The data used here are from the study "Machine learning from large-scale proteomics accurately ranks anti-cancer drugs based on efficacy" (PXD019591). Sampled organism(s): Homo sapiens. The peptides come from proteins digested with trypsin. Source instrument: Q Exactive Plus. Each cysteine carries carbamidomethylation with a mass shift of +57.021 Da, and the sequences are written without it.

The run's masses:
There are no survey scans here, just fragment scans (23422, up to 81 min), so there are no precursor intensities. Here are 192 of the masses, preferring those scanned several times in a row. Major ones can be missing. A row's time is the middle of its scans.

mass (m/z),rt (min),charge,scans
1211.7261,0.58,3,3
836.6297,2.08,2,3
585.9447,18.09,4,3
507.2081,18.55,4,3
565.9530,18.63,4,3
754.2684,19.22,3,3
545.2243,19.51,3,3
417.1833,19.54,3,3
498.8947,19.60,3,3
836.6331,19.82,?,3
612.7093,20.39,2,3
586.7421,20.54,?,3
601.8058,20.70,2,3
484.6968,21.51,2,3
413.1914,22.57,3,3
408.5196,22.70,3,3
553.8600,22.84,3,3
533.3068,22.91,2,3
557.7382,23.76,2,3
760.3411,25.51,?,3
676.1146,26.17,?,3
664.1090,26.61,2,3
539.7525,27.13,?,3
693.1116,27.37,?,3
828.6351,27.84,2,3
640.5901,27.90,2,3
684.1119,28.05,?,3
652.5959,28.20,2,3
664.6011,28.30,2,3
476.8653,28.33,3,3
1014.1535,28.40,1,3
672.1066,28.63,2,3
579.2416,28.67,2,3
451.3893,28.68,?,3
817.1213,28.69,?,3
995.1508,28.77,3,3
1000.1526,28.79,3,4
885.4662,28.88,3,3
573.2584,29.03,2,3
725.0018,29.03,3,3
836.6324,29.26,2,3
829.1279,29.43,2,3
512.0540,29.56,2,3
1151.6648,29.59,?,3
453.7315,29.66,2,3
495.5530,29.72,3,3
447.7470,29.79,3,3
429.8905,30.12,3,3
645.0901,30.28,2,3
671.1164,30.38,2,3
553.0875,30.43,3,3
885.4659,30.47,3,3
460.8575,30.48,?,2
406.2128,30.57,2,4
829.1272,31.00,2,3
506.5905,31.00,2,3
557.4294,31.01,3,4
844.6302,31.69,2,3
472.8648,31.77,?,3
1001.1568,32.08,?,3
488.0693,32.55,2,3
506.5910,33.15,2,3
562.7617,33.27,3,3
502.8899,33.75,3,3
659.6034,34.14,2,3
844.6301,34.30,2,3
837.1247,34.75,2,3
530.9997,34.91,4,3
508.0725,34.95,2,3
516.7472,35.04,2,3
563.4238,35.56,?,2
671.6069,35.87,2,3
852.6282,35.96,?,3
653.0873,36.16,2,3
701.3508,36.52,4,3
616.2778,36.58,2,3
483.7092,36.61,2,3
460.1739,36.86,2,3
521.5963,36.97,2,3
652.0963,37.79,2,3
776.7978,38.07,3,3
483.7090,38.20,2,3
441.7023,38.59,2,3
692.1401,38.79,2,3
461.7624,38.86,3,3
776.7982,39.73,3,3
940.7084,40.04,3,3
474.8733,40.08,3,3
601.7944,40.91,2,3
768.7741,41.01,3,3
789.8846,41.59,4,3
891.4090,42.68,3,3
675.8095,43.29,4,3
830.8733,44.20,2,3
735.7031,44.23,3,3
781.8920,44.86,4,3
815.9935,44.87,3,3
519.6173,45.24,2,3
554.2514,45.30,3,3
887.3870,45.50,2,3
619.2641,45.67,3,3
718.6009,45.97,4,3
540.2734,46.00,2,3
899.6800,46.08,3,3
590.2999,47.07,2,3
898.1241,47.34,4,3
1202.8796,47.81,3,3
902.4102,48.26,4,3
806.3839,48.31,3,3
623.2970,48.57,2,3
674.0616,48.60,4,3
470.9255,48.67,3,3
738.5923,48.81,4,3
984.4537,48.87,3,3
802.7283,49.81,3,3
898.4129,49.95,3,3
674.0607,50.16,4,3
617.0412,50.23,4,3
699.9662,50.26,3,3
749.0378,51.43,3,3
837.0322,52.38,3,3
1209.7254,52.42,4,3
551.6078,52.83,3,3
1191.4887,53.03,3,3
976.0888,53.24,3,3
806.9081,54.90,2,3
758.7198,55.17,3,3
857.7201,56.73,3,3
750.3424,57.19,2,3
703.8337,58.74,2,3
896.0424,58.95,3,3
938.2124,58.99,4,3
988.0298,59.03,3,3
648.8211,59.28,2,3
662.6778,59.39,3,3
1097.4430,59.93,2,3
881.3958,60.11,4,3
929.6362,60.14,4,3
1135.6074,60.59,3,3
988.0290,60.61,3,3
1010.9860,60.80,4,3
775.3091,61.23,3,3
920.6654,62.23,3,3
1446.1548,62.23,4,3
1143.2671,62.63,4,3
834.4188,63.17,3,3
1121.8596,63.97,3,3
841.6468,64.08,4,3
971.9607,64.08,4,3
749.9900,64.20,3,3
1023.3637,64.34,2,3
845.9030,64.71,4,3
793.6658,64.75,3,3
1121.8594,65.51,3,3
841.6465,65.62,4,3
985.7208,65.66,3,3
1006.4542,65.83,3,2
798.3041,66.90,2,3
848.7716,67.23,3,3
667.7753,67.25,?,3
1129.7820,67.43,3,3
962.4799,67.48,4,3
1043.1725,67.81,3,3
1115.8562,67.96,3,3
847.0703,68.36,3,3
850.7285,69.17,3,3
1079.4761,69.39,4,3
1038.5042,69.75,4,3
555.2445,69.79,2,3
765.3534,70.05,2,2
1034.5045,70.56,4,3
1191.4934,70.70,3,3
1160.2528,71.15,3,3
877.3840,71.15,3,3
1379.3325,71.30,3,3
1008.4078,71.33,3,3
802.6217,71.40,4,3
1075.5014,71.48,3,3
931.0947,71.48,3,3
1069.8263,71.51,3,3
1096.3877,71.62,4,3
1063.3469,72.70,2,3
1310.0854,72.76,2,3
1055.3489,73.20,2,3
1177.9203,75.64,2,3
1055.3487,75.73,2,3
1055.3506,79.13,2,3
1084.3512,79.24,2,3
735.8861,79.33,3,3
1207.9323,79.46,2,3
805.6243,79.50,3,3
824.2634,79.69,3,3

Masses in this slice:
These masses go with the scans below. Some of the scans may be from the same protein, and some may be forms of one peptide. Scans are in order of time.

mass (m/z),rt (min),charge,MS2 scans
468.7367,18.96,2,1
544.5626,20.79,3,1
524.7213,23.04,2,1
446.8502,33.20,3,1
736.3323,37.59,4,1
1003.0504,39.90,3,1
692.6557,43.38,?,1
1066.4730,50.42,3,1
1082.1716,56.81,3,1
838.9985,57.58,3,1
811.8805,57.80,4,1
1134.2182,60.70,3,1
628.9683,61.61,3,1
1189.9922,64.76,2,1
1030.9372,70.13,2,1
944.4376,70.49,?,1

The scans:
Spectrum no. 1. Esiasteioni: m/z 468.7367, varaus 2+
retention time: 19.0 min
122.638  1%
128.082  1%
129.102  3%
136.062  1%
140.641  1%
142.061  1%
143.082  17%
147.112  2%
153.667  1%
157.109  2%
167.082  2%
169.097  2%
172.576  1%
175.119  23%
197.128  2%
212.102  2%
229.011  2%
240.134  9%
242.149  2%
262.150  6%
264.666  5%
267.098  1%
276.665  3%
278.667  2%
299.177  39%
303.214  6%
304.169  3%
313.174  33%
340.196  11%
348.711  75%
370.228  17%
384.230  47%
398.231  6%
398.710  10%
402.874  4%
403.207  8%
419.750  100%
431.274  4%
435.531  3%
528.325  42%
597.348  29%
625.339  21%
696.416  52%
Interpretation: AAVS[Phospho]PQKR, 99%
Protein: Breast cancer metastasis-suppressor 1 (BRMS1, Q9HCU9)
Peak annotations:
* 175.119 = y1
* 303.214 = y2
* 431.274 = y3
* 528.325 = y4
* 264.666 = y4²⁺
* 143.082 = b2
* 242.149 = b3
* 157.109 = y1-H2O
* 597.348 = y5-H3PO4
* 299.177 = y5-H3PO4²⁺
* 696.416 = y6-H3PO4
* 348.711 = y6-H3PO4²⁺
* 384.230 = y7-H3PO4²⁺
* 419.750 = p-H3PO4²⁺

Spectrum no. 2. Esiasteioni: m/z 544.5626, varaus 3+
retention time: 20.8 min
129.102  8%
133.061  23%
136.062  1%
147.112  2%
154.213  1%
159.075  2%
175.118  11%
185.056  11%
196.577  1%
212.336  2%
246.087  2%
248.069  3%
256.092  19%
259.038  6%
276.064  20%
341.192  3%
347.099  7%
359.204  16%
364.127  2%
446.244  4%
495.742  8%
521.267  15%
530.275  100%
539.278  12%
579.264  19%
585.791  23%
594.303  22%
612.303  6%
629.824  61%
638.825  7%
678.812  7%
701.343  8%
Interpretation: DCAQPSRPHGS[Phospho]PSR, 75%; or DCAQPS[Phospho]RPHGSPSR, 15%
The peaks do not settle the modification site.
Protein: RNA polymerase II elongation factor ELL (ELL, P55199)
Peak annotations for the leading candidate:
* 175.118 = y1
* 359.204 = y3
* 579.264 = y10²⁺
* 678.812 = y12²⁺
* 276.064 = b2
* 347.099 = b3
* 341.192 = y3-H2O
* 530.275 = y10-H3PO4²⁺
* 594.303 = y11-H3PO4²⁺
* 629.824 = y12-H3PO4²⁺
* 248.069 = a2

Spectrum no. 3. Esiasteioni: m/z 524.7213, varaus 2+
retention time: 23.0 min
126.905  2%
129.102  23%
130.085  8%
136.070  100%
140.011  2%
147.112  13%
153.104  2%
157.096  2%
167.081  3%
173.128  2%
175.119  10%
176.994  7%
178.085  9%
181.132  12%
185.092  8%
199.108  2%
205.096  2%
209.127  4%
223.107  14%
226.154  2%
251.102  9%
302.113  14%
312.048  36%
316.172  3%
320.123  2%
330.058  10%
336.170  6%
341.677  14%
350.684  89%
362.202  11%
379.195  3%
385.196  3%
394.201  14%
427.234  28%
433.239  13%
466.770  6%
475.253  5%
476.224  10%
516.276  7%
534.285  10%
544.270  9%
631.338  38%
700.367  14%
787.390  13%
Interpretation: YSS[Phospho]PTAGSAK, 99%
Protein: Retinoblastoma-like protein 1 (RBL1, P28749)
Peak annotations:
* 147.112 = y1
* 362.202 = y4
* 433.239 = y5
* 534.285 = y6
* 631.338 = y7
* 316.172 = y7²⁺
* 251.102 = b2
* 129.102 = y1-H2O
* 130.085 = y1-NH3
* 516.276 = y6-H2O
* 350.684 = y8-H3PO4²⁺
* 787.390 = y9-H3PO4
* 394.201 = y9-H3PO4²⁺
* 320.123 = b3-H3PO4
* 223.107 = a2
* 199.108 = int(PT)

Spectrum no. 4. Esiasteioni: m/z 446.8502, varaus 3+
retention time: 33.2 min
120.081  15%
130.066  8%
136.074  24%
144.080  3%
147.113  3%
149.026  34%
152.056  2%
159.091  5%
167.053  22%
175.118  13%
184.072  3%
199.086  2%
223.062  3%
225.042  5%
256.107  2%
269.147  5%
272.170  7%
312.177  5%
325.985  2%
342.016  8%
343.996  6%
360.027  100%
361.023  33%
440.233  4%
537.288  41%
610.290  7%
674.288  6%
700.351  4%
Interpretation: S[Phospho]WGNNYPQHR, 99%
Protein: RNA guanine-N7 methyltransferase activating subunit (RAMAC, Q9BTL3) (or a close relative)
Peak annotations:
* 175.118 = y1
* 312.177 = y2
* 440.233 = y3
* 537.288 = y4
* 269.147 = y4²⁺
* 700.351 = y5
* 256.107 = b2-H3PO4
* 136.074 = imm. Y
* 159.091 = imm. W

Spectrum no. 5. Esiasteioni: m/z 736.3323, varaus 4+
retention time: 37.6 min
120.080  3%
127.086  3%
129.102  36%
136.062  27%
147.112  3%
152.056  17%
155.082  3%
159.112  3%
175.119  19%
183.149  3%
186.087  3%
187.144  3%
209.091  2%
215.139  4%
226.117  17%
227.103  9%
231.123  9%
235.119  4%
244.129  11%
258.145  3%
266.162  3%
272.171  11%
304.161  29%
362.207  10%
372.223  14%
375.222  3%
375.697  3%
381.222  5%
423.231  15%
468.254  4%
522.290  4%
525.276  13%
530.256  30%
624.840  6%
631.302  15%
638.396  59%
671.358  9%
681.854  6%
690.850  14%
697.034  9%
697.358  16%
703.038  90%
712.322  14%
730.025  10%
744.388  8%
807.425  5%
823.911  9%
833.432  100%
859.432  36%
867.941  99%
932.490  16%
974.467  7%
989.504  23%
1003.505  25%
Interpretation: KHTEDTISVASSLHSS[Phospho]PPAS[Phospho]PQGSPHK, 30%; or KHTEDTISVASSLHS[Phospho]SPPAS[Phospho]PQGSPHK, 15%; or KHTEDTIS[Phospho]VASSLHSSPPAS[Phospho]PQGSPHK, 10%; or KHTEDTISVASSLHS[Phospho]S[Phospho]PPASPQGSPHK, 5%
The peaks do not settle the modification site.
Protein: Rap guanine nucleotide exchange factor 6 (RAPGEF6, Q8TEU7), if the peptide is right
Peak annotations for the leading candidate:
* 147.112 = y1
* 381.222 = y3
* 468.254 = y4
* 525.276 = y5
* 375.697 = y7²⁺
* 266.162 = b2
* 712.322 = b6
* 129.102 = y1-H2O
* 226.117 = y4-NH3²⁺

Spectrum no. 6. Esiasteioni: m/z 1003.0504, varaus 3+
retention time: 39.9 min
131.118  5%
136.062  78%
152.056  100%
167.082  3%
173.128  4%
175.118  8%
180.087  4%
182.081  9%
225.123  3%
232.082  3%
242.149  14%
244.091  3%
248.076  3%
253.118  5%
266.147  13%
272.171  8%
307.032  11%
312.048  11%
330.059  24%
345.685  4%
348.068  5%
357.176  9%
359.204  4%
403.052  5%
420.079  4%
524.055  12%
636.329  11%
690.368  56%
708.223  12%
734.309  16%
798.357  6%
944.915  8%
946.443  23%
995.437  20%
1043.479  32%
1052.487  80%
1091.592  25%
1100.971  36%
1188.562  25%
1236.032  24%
Interpretation: LQDS[Phospho]S[Phospho]DPDTGSEEEGSSRLS[Phospho]PPHSPR, 65%; or LQDS[Phospho]S[Phospho]DPDTGSEEEGSS[Phospho]RLSPPHSPR, 10%; or LQDS[Phospho]S[Phospho]DPDTGSEEEGS[Phospho]SRLSPPHSPR, 5%; or LQDS[Phospho]S[Phospho]DPDTGS[Phospho]EEEGSSRLSPPHSPR, 5%
The peaks do not settle the modification site.
Protein: Rho guanine nucleotide exchange factor 2 (ARHGEF2, Q92974)
Peak annotations for the leading candidate:
* 175.118 = y1
* 272.171 = y2
* 359.204 = y3
* 690.368 = y6
* 345.685 = y6²⁺
* 944.915 = y17²⁺
* 995.437 = y18²⁺
* 242.149 = b2
* 357.176 = b3
* 946.443 = y18-H3PO4²⁺
* 1052.487 = y20-H3PO4²⁺
* 225.123 = b2-NH3
* 708.223 = b6-H3PO4

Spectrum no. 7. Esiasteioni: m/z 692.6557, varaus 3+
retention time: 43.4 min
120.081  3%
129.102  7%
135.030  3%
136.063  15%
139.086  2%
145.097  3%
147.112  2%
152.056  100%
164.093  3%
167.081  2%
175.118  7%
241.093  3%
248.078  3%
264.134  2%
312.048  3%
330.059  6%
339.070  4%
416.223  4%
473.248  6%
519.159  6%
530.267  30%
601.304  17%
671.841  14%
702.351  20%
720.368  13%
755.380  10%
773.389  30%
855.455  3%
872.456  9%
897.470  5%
Interpretation: NGS[Phospho]PTPAGSLGGGAVATAGGPGSR, 85%
Protein: Protein FAM117B (FAM117B, Q6P1L5)
Peak annotations:
* 175.118 = y1
* 416.223 = y4
* 473.248 = y5
* 530.267 = y6
* 601.304 = y7
* 702.351 = y8
* 773.389 = y9
* 872.456 = y10
* 339.070 = b3
* 755.380 = y9-H2O
* 241.093 = b3-H3PO4
* 519.159 = b5-H2O

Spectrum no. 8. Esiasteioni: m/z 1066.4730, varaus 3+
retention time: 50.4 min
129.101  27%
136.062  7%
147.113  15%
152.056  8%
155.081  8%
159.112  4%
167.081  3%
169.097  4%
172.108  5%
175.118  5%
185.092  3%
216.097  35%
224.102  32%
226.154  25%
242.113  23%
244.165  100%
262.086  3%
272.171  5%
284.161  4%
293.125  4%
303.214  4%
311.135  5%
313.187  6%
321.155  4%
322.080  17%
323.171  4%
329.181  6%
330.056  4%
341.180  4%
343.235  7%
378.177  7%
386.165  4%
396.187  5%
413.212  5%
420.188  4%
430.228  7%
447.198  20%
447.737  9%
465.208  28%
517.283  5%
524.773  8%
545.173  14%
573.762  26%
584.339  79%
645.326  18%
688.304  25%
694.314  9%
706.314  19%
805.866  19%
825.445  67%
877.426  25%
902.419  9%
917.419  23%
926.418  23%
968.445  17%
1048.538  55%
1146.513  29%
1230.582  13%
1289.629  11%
Interpretation: TNLTSQSSTTNLPGSPGS[Phospho]PGSPGS[Phospho]PGSPGSVPK, 65%; or TNLTSQSSTTNLPGS[Phospho]PGSPGSPGS[Phospho]PGSPGSVPK, 10%; or TNLTS[Phospho]QSSTTNLPGSPGSPGSPGS[Phospho]PGSPGSVPK, 5%
The peaks do not settle the modification site.
Protein: Serine/threonine-protein phosphatase 4 regulatory subunit 3A (PPP4R3A, Q6IN85)
Peak annotations for the leading candidate:
* 147.113 = y1
* 244.165 = y2
* 343.235 = y3
* 584.339 = y6
* 825.445 = y9
* 1146.513 = y12
* 573.762 = y12²⁺
* 694.314 = y15²⁺
* 216.097 = b2
* 329.181 = b3
* 430.228 = b4
* 129.101 = y1-H2O
* 226.154 = y2-H2O
* 284.161 = y6-NH3²⁺
* 447.737 = y10-H3PO4²⁺
* 1048.538 = y12-H3PO4
* 524.773 = y12-H3PO4²⁺
* 805.866 = y18-H3PO4²⁺
* 926.418 = y21-H3PO4²⁺
* 902.419 = b9-H2O
* 1230.582 = b12-H2O
* 155.081 = int(PG)
* 167.081 = int(SP-H2O)
* 185.092 = int(SP)
* 224.102 = int(PGS-H2O)
* 242.113 = int(PGS)
* 322.080 = int(PGS[Phospho])
* 341.180 = int(PGSV)
* 396.187 = int(PGSPG)

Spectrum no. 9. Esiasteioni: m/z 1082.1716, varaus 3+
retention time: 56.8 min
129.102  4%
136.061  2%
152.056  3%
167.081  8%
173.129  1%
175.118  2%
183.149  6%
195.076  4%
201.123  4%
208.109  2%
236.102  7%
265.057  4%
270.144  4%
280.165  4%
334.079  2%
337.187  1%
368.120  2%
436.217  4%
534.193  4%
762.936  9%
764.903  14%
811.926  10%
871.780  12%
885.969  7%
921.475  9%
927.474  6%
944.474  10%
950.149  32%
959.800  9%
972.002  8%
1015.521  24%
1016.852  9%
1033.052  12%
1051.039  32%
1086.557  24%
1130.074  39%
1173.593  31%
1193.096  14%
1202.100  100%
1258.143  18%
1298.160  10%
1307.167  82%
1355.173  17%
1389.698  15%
Interpretation: SLS[Phospho]PS[Phospho]PLGSSAASTALERPSFLSQTGHGVSR, 85%
Protein: F-BAR domain only protein 1 (FCHO1, O14526)
Peak annotations:
* 175.118 = y1
* 764.903 = y14²⁺
* 885.969 = y16²⁺
* 921.475 = y17²⁺
* 972.002 = y18²⁺
* 1015.521 = y19²⁺
* 1051.039 = y20²⁺
* 1086.557 = y21²⁺
* 1130.074 = y22²⁺
* 1173.593 = y23²⁺
* 1202.100 = y24²⁺
* 1307.167 = y26²⁺
* 959.800 = y28³⁺
* 201.123 = b2
* 368.120 = b3
* 1193.096 = y24-H2O²⁺
* 1298.160 = y26-H2O²⁺
* 270.144 = b3-H3PO4
* 534.193 = b5-H3PO4
* 173.129 = a2
* 265.057 = int(S[Phospho]P)

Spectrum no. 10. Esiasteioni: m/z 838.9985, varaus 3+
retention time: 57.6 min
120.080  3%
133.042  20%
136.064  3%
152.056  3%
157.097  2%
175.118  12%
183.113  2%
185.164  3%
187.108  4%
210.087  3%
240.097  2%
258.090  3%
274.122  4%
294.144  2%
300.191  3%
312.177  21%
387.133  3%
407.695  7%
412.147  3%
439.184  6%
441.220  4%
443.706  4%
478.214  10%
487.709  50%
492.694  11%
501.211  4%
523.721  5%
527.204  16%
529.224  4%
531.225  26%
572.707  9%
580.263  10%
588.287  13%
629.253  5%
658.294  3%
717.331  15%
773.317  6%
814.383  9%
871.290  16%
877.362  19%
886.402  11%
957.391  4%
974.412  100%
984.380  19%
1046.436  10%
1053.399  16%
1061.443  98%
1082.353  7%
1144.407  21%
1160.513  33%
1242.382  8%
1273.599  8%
Interpretation: S[Phospho]AS[Phospho]PHDVDLCLVSPCEFEHR, 99%
Protein: Microtubule-associated protein 1S (MAP1S, Q66K74)
Peak annotations:
* 175.118 = y1
* 312.177 = y2
* 441.220 = y3
* 588.287 = y4
* 717.331 = y5
* 877.362 = y6
* 439.184 = y6²⁺
* 974.412 = y7
* 487.709 = y7²⁺
* 1061.443 = y8
* 531.225 = y8²⁺
* 1160.513 = y9
* 1273.599 = y10
* 1082.353 = b9
* 1242.382 = b10
* 957.391 = y7-NH3
* 871.290 = b8-H3PO4
* 984.380 = b9-H3PO4
* 492.694 = b9-H3PO4²⁺
* 1144.407 = b10-H3PO4
* 572.707 = b10-H3PO4²⁺
* 629.253 = b11-H3PO4²⁺
* 187.108 = int(VS)
* 258.090 = int(PC)
* 274.122 = int(LC)
* 300.191 = int(LVS)
* 387.133 = int(PCE)
* 120.080 = imm. F
* 133.042 = imm. C(cam)

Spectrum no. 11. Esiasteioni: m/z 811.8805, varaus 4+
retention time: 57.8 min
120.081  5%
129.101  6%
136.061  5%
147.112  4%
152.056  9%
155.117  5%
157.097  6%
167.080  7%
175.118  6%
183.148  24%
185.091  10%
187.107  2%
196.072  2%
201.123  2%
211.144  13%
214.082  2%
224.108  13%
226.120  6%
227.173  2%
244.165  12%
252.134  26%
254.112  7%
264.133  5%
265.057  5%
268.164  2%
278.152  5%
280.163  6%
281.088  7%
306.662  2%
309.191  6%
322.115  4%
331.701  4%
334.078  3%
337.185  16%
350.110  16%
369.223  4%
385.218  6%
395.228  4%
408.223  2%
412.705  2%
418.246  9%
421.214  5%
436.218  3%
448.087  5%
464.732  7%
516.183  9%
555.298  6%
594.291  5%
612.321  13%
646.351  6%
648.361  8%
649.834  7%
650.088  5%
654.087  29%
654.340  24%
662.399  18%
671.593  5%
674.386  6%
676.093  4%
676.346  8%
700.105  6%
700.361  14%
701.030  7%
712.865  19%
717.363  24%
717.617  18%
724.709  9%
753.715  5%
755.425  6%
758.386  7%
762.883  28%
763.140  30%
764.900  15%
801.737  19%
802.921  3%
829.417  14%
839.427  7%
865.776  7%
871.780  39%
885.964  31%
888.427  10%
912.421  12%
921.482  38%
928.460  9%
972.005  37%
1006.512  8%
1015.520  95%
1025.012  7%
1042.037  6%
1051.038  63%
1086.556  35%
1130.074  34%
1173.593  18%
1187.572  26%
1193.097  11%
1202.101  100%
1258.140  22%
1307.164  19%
The same neutral mass as scan 9, in a different charge state. A modification may sit on another residue here, which would move the fragments between the two sites. Shared peaks include scan 9's y18²⁺, y19²⁺, y20²⁺, y21²⁺, y22²⁺, y23²⁺, y24²⁺ and y26²⁺.
Interpretation: S[Phospho]LS[Phospho]PSPLGSSAASTALERPSFLSQTGHGVSR, 95%
Protein: F-BAR domain only protein 1 (FCHO1, O14526)
Peak annotations:
* 175.118 = y1
* 555.298 = y5
* 278.152 = y5²⁺
* 612.321 = y6
* 306.662 = y6²⁺
* 421.214 = y8²⁺
* 928.460 = y9
* 464.732 = y9²⁺
* 764.900 = y14²⁺
* 829.417 = y15²⁺
* 885.964 = y16²⁺
* 921.482 = y17²⁺
* 972.005 = y18²⁺
* 1015.520 = y19²⁺
* 1051.038 = y20²⁺
* 701.030 = y20³⁺
* 1086.556 = y21²⁺
* 724.709 = y21³⁺
* 1130.074 = y22²⁺
* 753.715 = y22³⁺
* 1173.593 = y23²⁺
* 1202.101 = y24²⁺
* 801.737 = y24³⁺
* 839.427 = y25³⁺
* 1307.164 = y26²⁺
* 871.780 = y26³⁺
* 700.105 = y28⁴⁺
* 281.088 = b2
* 448.087 = b3
* 412.705 = y8-NH3²⁺
* 1006.512 = y19-H2O²⁺
* 1042.037 = y20-H2O²⁺
* 1193.097 = y24-H2O²⁺
* 350.110 = b3-H3PO4
* 129.101 = int(GV-CO)
* 157.097 = int(GV)
* 167.080 = int(PS-H2O)
* 183.148 = int(PL-CO)
* 185.091 = int(PS)
* 187.107 = int(VS)
* 201.123 = int(LS)
* 211.144 = int(PL)
* 265.057 = int(S[Phospho]P)
* 268.164 = int(PLG)
* 395.228 = int(PSPL)
* 120.081 = imm. F
* 700.361 = y28⁴⁺ isotope

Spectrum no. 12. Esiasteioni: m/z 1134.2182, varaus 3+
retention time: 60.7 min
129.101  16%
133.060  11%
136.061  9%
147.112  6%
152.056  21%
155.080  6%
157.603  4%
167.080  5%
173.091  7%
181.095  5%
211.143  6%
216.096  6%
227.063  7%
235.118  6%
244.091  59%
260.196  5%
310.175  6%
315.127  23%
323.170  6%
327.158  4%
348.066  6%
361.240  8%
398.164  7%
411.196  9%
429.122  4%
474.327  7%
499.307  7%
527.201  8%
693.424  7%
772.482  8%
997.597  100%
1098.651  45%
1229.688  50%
Interpretation: DQATENTS[Phospho]PLNTPHTSANLVMTPQGQLLTLK, 40%; or DQATENTSPLNT[Phospho]PHTSANLVMTPQGQLLTLK, 25%; or DQATENTSPLNTPHTS[Phospho]ANLVMTPQGQLLTLK, 10%; or DQATENTSPLNTPHT[Phospho]SANLVMTPQGQLLTLK, 5%
The peaks do not settle the modification site.
Protein: MAX gene-associated protein (MGA, Q8IWI9)
Peak annotations for the leading candidate:
* 147.112 = y1
* 260.196 = y2
* 361.240 = y3
* 474.327 = y4
* 772.482 = y7
* 997.597 = y9
* 499.307 = y9²⁺
* 1098.651 = y10
* 1229.688 = y11
* 244.091 = b2
* 315.127 = b3
* 129.101 = y1-H2O
* 227.063 = b2-NH3
* 398.164 = b4-H2O
* 527.201 = b5-H2O
* 216.096 = a2
* 155.080 = int(AT-H2O)
* 173.091 = int(AT)
* 211.143 = int(PL)
* 235.118 = int(PH)
* 411.196 = int(PQGQ)

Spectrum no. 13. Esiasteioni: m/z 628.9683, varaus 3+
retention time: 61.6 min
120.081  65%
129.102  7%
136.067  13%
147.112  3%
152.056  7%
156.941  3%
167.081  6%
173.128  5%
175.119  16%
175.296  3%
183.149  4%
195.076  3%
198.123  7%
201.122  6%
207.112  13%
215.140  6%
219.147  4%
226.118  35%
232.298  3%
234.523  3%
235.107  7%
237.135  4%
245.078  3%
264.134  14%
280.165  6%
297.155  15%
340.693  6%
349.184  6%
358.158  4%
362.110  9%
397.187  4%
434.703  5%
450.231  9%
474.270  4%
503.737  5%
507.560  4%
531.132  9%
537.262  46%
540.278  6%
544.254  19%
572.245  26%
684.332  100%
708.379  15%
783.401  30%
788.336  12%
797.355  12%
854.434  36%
Interpretation: FSPPS[Phospho]PLPQAVFSTSSR, 90%; or FS[Phospho]PPSPLPQAVFSTSSR, 10%
The peaks do not settle the modification site.
Protein: Transcriptional enhancer factor TEF-5 (TEAD3, Q99594)
Peak annotations for the leading candidate:
* 175.119 = y1
* 349.184 = y3
* 450.231 = y4
* 537.262 = y5
* 684.332 = y6
* 783.401 = y7
* 854.434 = y8
* 540.278 = y10²⁺
* 235.107 = b2
* 708.379 = b7-H3PO4
* 788.336 = b7-H2O
* 207.112 = a2
* 198.123 = int(PQ-CO)
* 226.118 = int(PQ)
* 297.155 = int(PQA)
* 362.110 = int(PPS[Phospho])
* 572.245 = int(PPS[Phospho]PL)
* 120.081 = imm. F

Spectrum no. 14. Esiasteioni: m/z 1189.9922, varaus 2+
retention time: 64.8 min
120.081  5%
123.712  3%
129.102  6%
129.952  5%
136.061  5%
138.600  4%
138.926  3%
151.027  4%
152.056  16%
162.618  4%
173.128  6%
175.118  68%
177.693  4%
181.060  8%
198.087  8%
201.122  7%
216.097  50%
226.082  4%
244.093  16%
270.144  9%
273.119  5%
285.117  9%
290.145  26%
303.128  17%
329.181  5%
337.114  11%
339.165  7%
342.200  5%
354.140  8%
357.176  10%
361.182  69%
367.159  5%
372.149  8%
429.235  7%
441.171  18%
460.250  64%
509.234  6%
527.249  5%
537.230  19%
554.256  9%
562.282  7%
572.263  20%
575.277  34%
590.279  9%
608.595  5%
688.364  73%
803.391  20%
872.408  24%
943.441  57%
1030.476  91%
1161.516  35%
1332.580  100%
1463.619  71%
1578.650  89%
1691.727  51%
Interpretation: SQSSSLLDMGNMSAS[Phospho]DLDVADR, 99%
Protein: Isoform 2 of Exocyst complex component 1 (EXOC1, Q9NV70-2) (or a close relative)
Peak annotations:
* 175.118 = y1
* 290.145 = y2
* 361.182 = y3
* 460.250 = y4
* 575.277 = y5
* 688.364 = y6
* 803.391 = y7
* 216.097 = b2
* 303.128 = b3
* 590.279 = b6
* 273.119 = y2-NH3
* 872.408 = y8-H3PO4
* 943.441 = y9-H3PO4
* 1030.476 = y10-H3PO4
* 1161.516 = y11-H3PO4
* 1332.580 = y13-H3PO4
* 1463.619 = y14-H3PO4
* 1578.650 = y15-H3PO4
* 1691.727 = y16-H3PO4
* 198.087 = b2-H2O
* 285.117 = b3-H2O
* 372.149 = b4-H2O
* 572.263 = b6-H2O
* 562.282 = a6
* 173.128 = int(SL-CO)
* 201.122 = int(SL)
* 342.200 = int(LLD)
* 429.235 = int(SLLD)

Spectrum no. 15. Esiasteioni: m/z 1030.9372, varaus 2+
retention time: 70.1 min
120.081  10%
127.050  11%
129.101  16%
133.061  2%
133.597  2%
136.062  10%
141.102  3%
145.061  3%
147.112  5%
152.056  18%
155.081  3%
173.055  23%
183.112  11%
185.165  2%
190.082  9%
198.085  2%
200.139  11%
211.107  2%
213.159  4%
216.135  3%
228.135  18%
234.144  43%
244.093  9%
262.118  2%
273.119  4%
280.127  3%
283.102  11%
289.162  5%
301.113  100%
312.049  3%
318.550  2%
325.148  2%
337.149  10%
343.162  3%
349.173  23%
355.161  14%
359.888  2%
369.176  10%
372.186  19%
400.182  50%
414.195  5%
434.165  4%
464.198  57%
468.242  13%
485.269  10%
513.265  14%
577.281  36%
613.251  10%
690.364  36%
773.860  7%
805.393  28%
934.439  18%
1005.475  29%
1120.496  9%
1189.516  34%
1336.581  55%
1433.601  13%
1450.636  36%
Interpretation: GDQVLNFS[Phospho]DAEDLIDDSK, 99%
Protein: Microspherule protein 1 (MCRS1, Q96EZ8)
Peak annotations:
* 147.112 = y1
* 234.144 = y2
* 349.173 = y3
* 464.198 = y4
* 577.281 = y5
* 690.364 = y6
* 805.393 = y7
* 934.439 = y8
* 1005.475 = y9
* 1120.496 = y10
* 173.055 = b2
* 301.113 = b3
* 400.182 = b4
* 513.265 = b5
* 129.101 = y1-H2O
* 216.135 = y2-H2O
* 1189.516 = y11-H3PO4
* 1336.581 = y12-H3PO4
* 1450.636 = y13-H3PO4
* 283.102 = b3-H2O
* 145.061 = a2
* 273.119 = a3
* 372.186 = a4
* 485.269 = a5
* 185.165 = int(VL-CO)
* 200.139 = int(QV-CO)
* 213.159 = int(VL)
* 228.135 = int(QV)
* 244.093 = int(DQ)
* 262.118 = int(NF)
* 343.162 = int(DQV)
* 120.081 = imm. F

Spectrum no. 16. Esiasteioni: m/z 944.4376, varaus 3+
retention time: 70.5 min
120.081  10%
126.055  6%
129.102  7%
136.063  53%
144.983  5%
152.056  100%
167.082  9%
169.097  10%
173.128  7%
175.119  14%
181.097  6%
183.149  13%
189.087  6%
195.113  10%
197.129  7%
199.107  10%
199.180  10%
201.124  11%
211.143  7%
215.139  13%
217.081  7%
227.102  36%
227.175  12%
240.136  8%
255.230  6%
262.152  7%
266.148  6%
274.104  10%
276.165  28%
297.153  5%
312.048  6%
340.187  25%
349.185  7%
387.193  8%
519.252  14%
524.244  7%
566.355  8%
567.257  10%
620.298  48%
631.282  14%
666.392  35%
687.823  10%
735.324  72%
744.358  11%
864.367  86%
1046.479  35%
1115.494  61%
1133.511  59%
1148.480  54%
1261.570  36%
Interpretation: ISGESMESTPELLLISS[Phospho]LEDTNETR, 90%; or ISGESMESTPELLLIS[Phospho]SLEDTNETR, 10%
The peaks do not settle the modification site.
Protein: C-myc promoter-binding protein (DENND4A, Q7Z401)
Peak annotations for the leading candidate:
* 175.119 = y1
* 276.165 = y2
* 519.252 = y4
* 620.298 = y5
* 735.324 = y6
* 864.367 = y7
* 201.124 = b2
* 387.193 = b4
* 1148.480 = b11
* 1261.570 = b12
* 1046.479 = y9-H3PO4
* 1133.511 = y10-H3PO4
* 567.257 = y10-H3PO4²⁺
* 240.136 = b3-H2O
* 173.128 = a2
* 181.097 = int(TP-H2O)
* 189.087 = int(ST)
* 199.107 = int(TP)
* 199.180 = int(LL-CO)
* 217.081 = int(ES)
* 227.102 = int(PE)
* 227.175 = int(LL)
* 274.104 = int(SGE)
* 340.187 = int(PEL)
* 566.355 = int(PELLL)

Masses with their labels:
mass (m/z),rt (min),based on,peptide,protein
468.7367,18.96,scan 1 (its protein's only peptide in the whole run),AAVS[Phospho]PQKR,BRMS1 (rests on one peptide)
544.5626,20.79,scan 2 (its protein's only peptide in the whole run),DCAQPSRPHGS[Phospho]PSR (site uncertain),ELL (rests on one peptide)
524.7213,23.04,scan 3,YSS[Phospho]PTAGSAK,RBL1
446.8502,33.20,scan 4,S[Phospho]WGNNYPQHR,RAMAC (or a close relative)
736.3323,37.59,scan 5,KHTEDTISVASSLHSS[Phospho]PPAS[Phospho]PQGSPHK (only a guess),"RAPGEF6, if the peptide is right"
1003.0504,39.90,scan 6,LQDS[Phospho]S[Phospho]DPDTGSEEEGSSRLS[Phospho]PPHSPR (site uncertain),ARHGEF2
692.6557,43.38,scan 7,NGS[Phospho]PTPAGSLGGGAVATAGGPGSR,FAM117B
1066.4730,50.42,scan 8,TNLTSQSSTTNLPGSPGS[Phospho]PGSPGS[Phospho]PGSPGSVPK (site uncertain),PPP4R3A
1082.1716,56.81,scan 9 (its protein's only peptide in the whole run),SLS[Phospho]PS[Phospho]PLGSSAASTALERPSFLSQTGHGVSR,FCHO1 (rests on one peptide)
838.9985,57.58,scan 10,S[Phospho]AS[Phospho]PHDVDLCLVSPCEFEHR,MAP1S
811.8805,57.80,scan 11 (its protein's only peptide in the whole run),S[Phospho]LS[Phospho]PSPLGSSAASTALERPSFLSQTGHGVSR,FCHO1 (rests on one peptide)
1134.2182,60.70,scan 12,DQATENTS[Phospho]PLNTPHTSANLVMTPQGQLLTLK (site uncertain),MGA
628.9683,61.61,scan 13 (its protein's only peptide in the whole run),FSPPS[Phospho]PLPQAVFSTSSR (site uncertain),TEAD3 (rests on one peptide)
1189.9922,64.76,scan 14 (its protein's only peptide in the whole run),SQSSSLLDMGNMSAS[Phospho]DLDVADR,EXOC1 (or a close relative) (rests on one peptide)
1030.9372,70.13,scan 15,GDQVLNFS[Phospho]DAEDLIDDSK,MCRS1
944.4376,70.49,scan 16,ISGESMESTPELLLISS[Phospho]LEDTNETR (site uncertain),DENND4A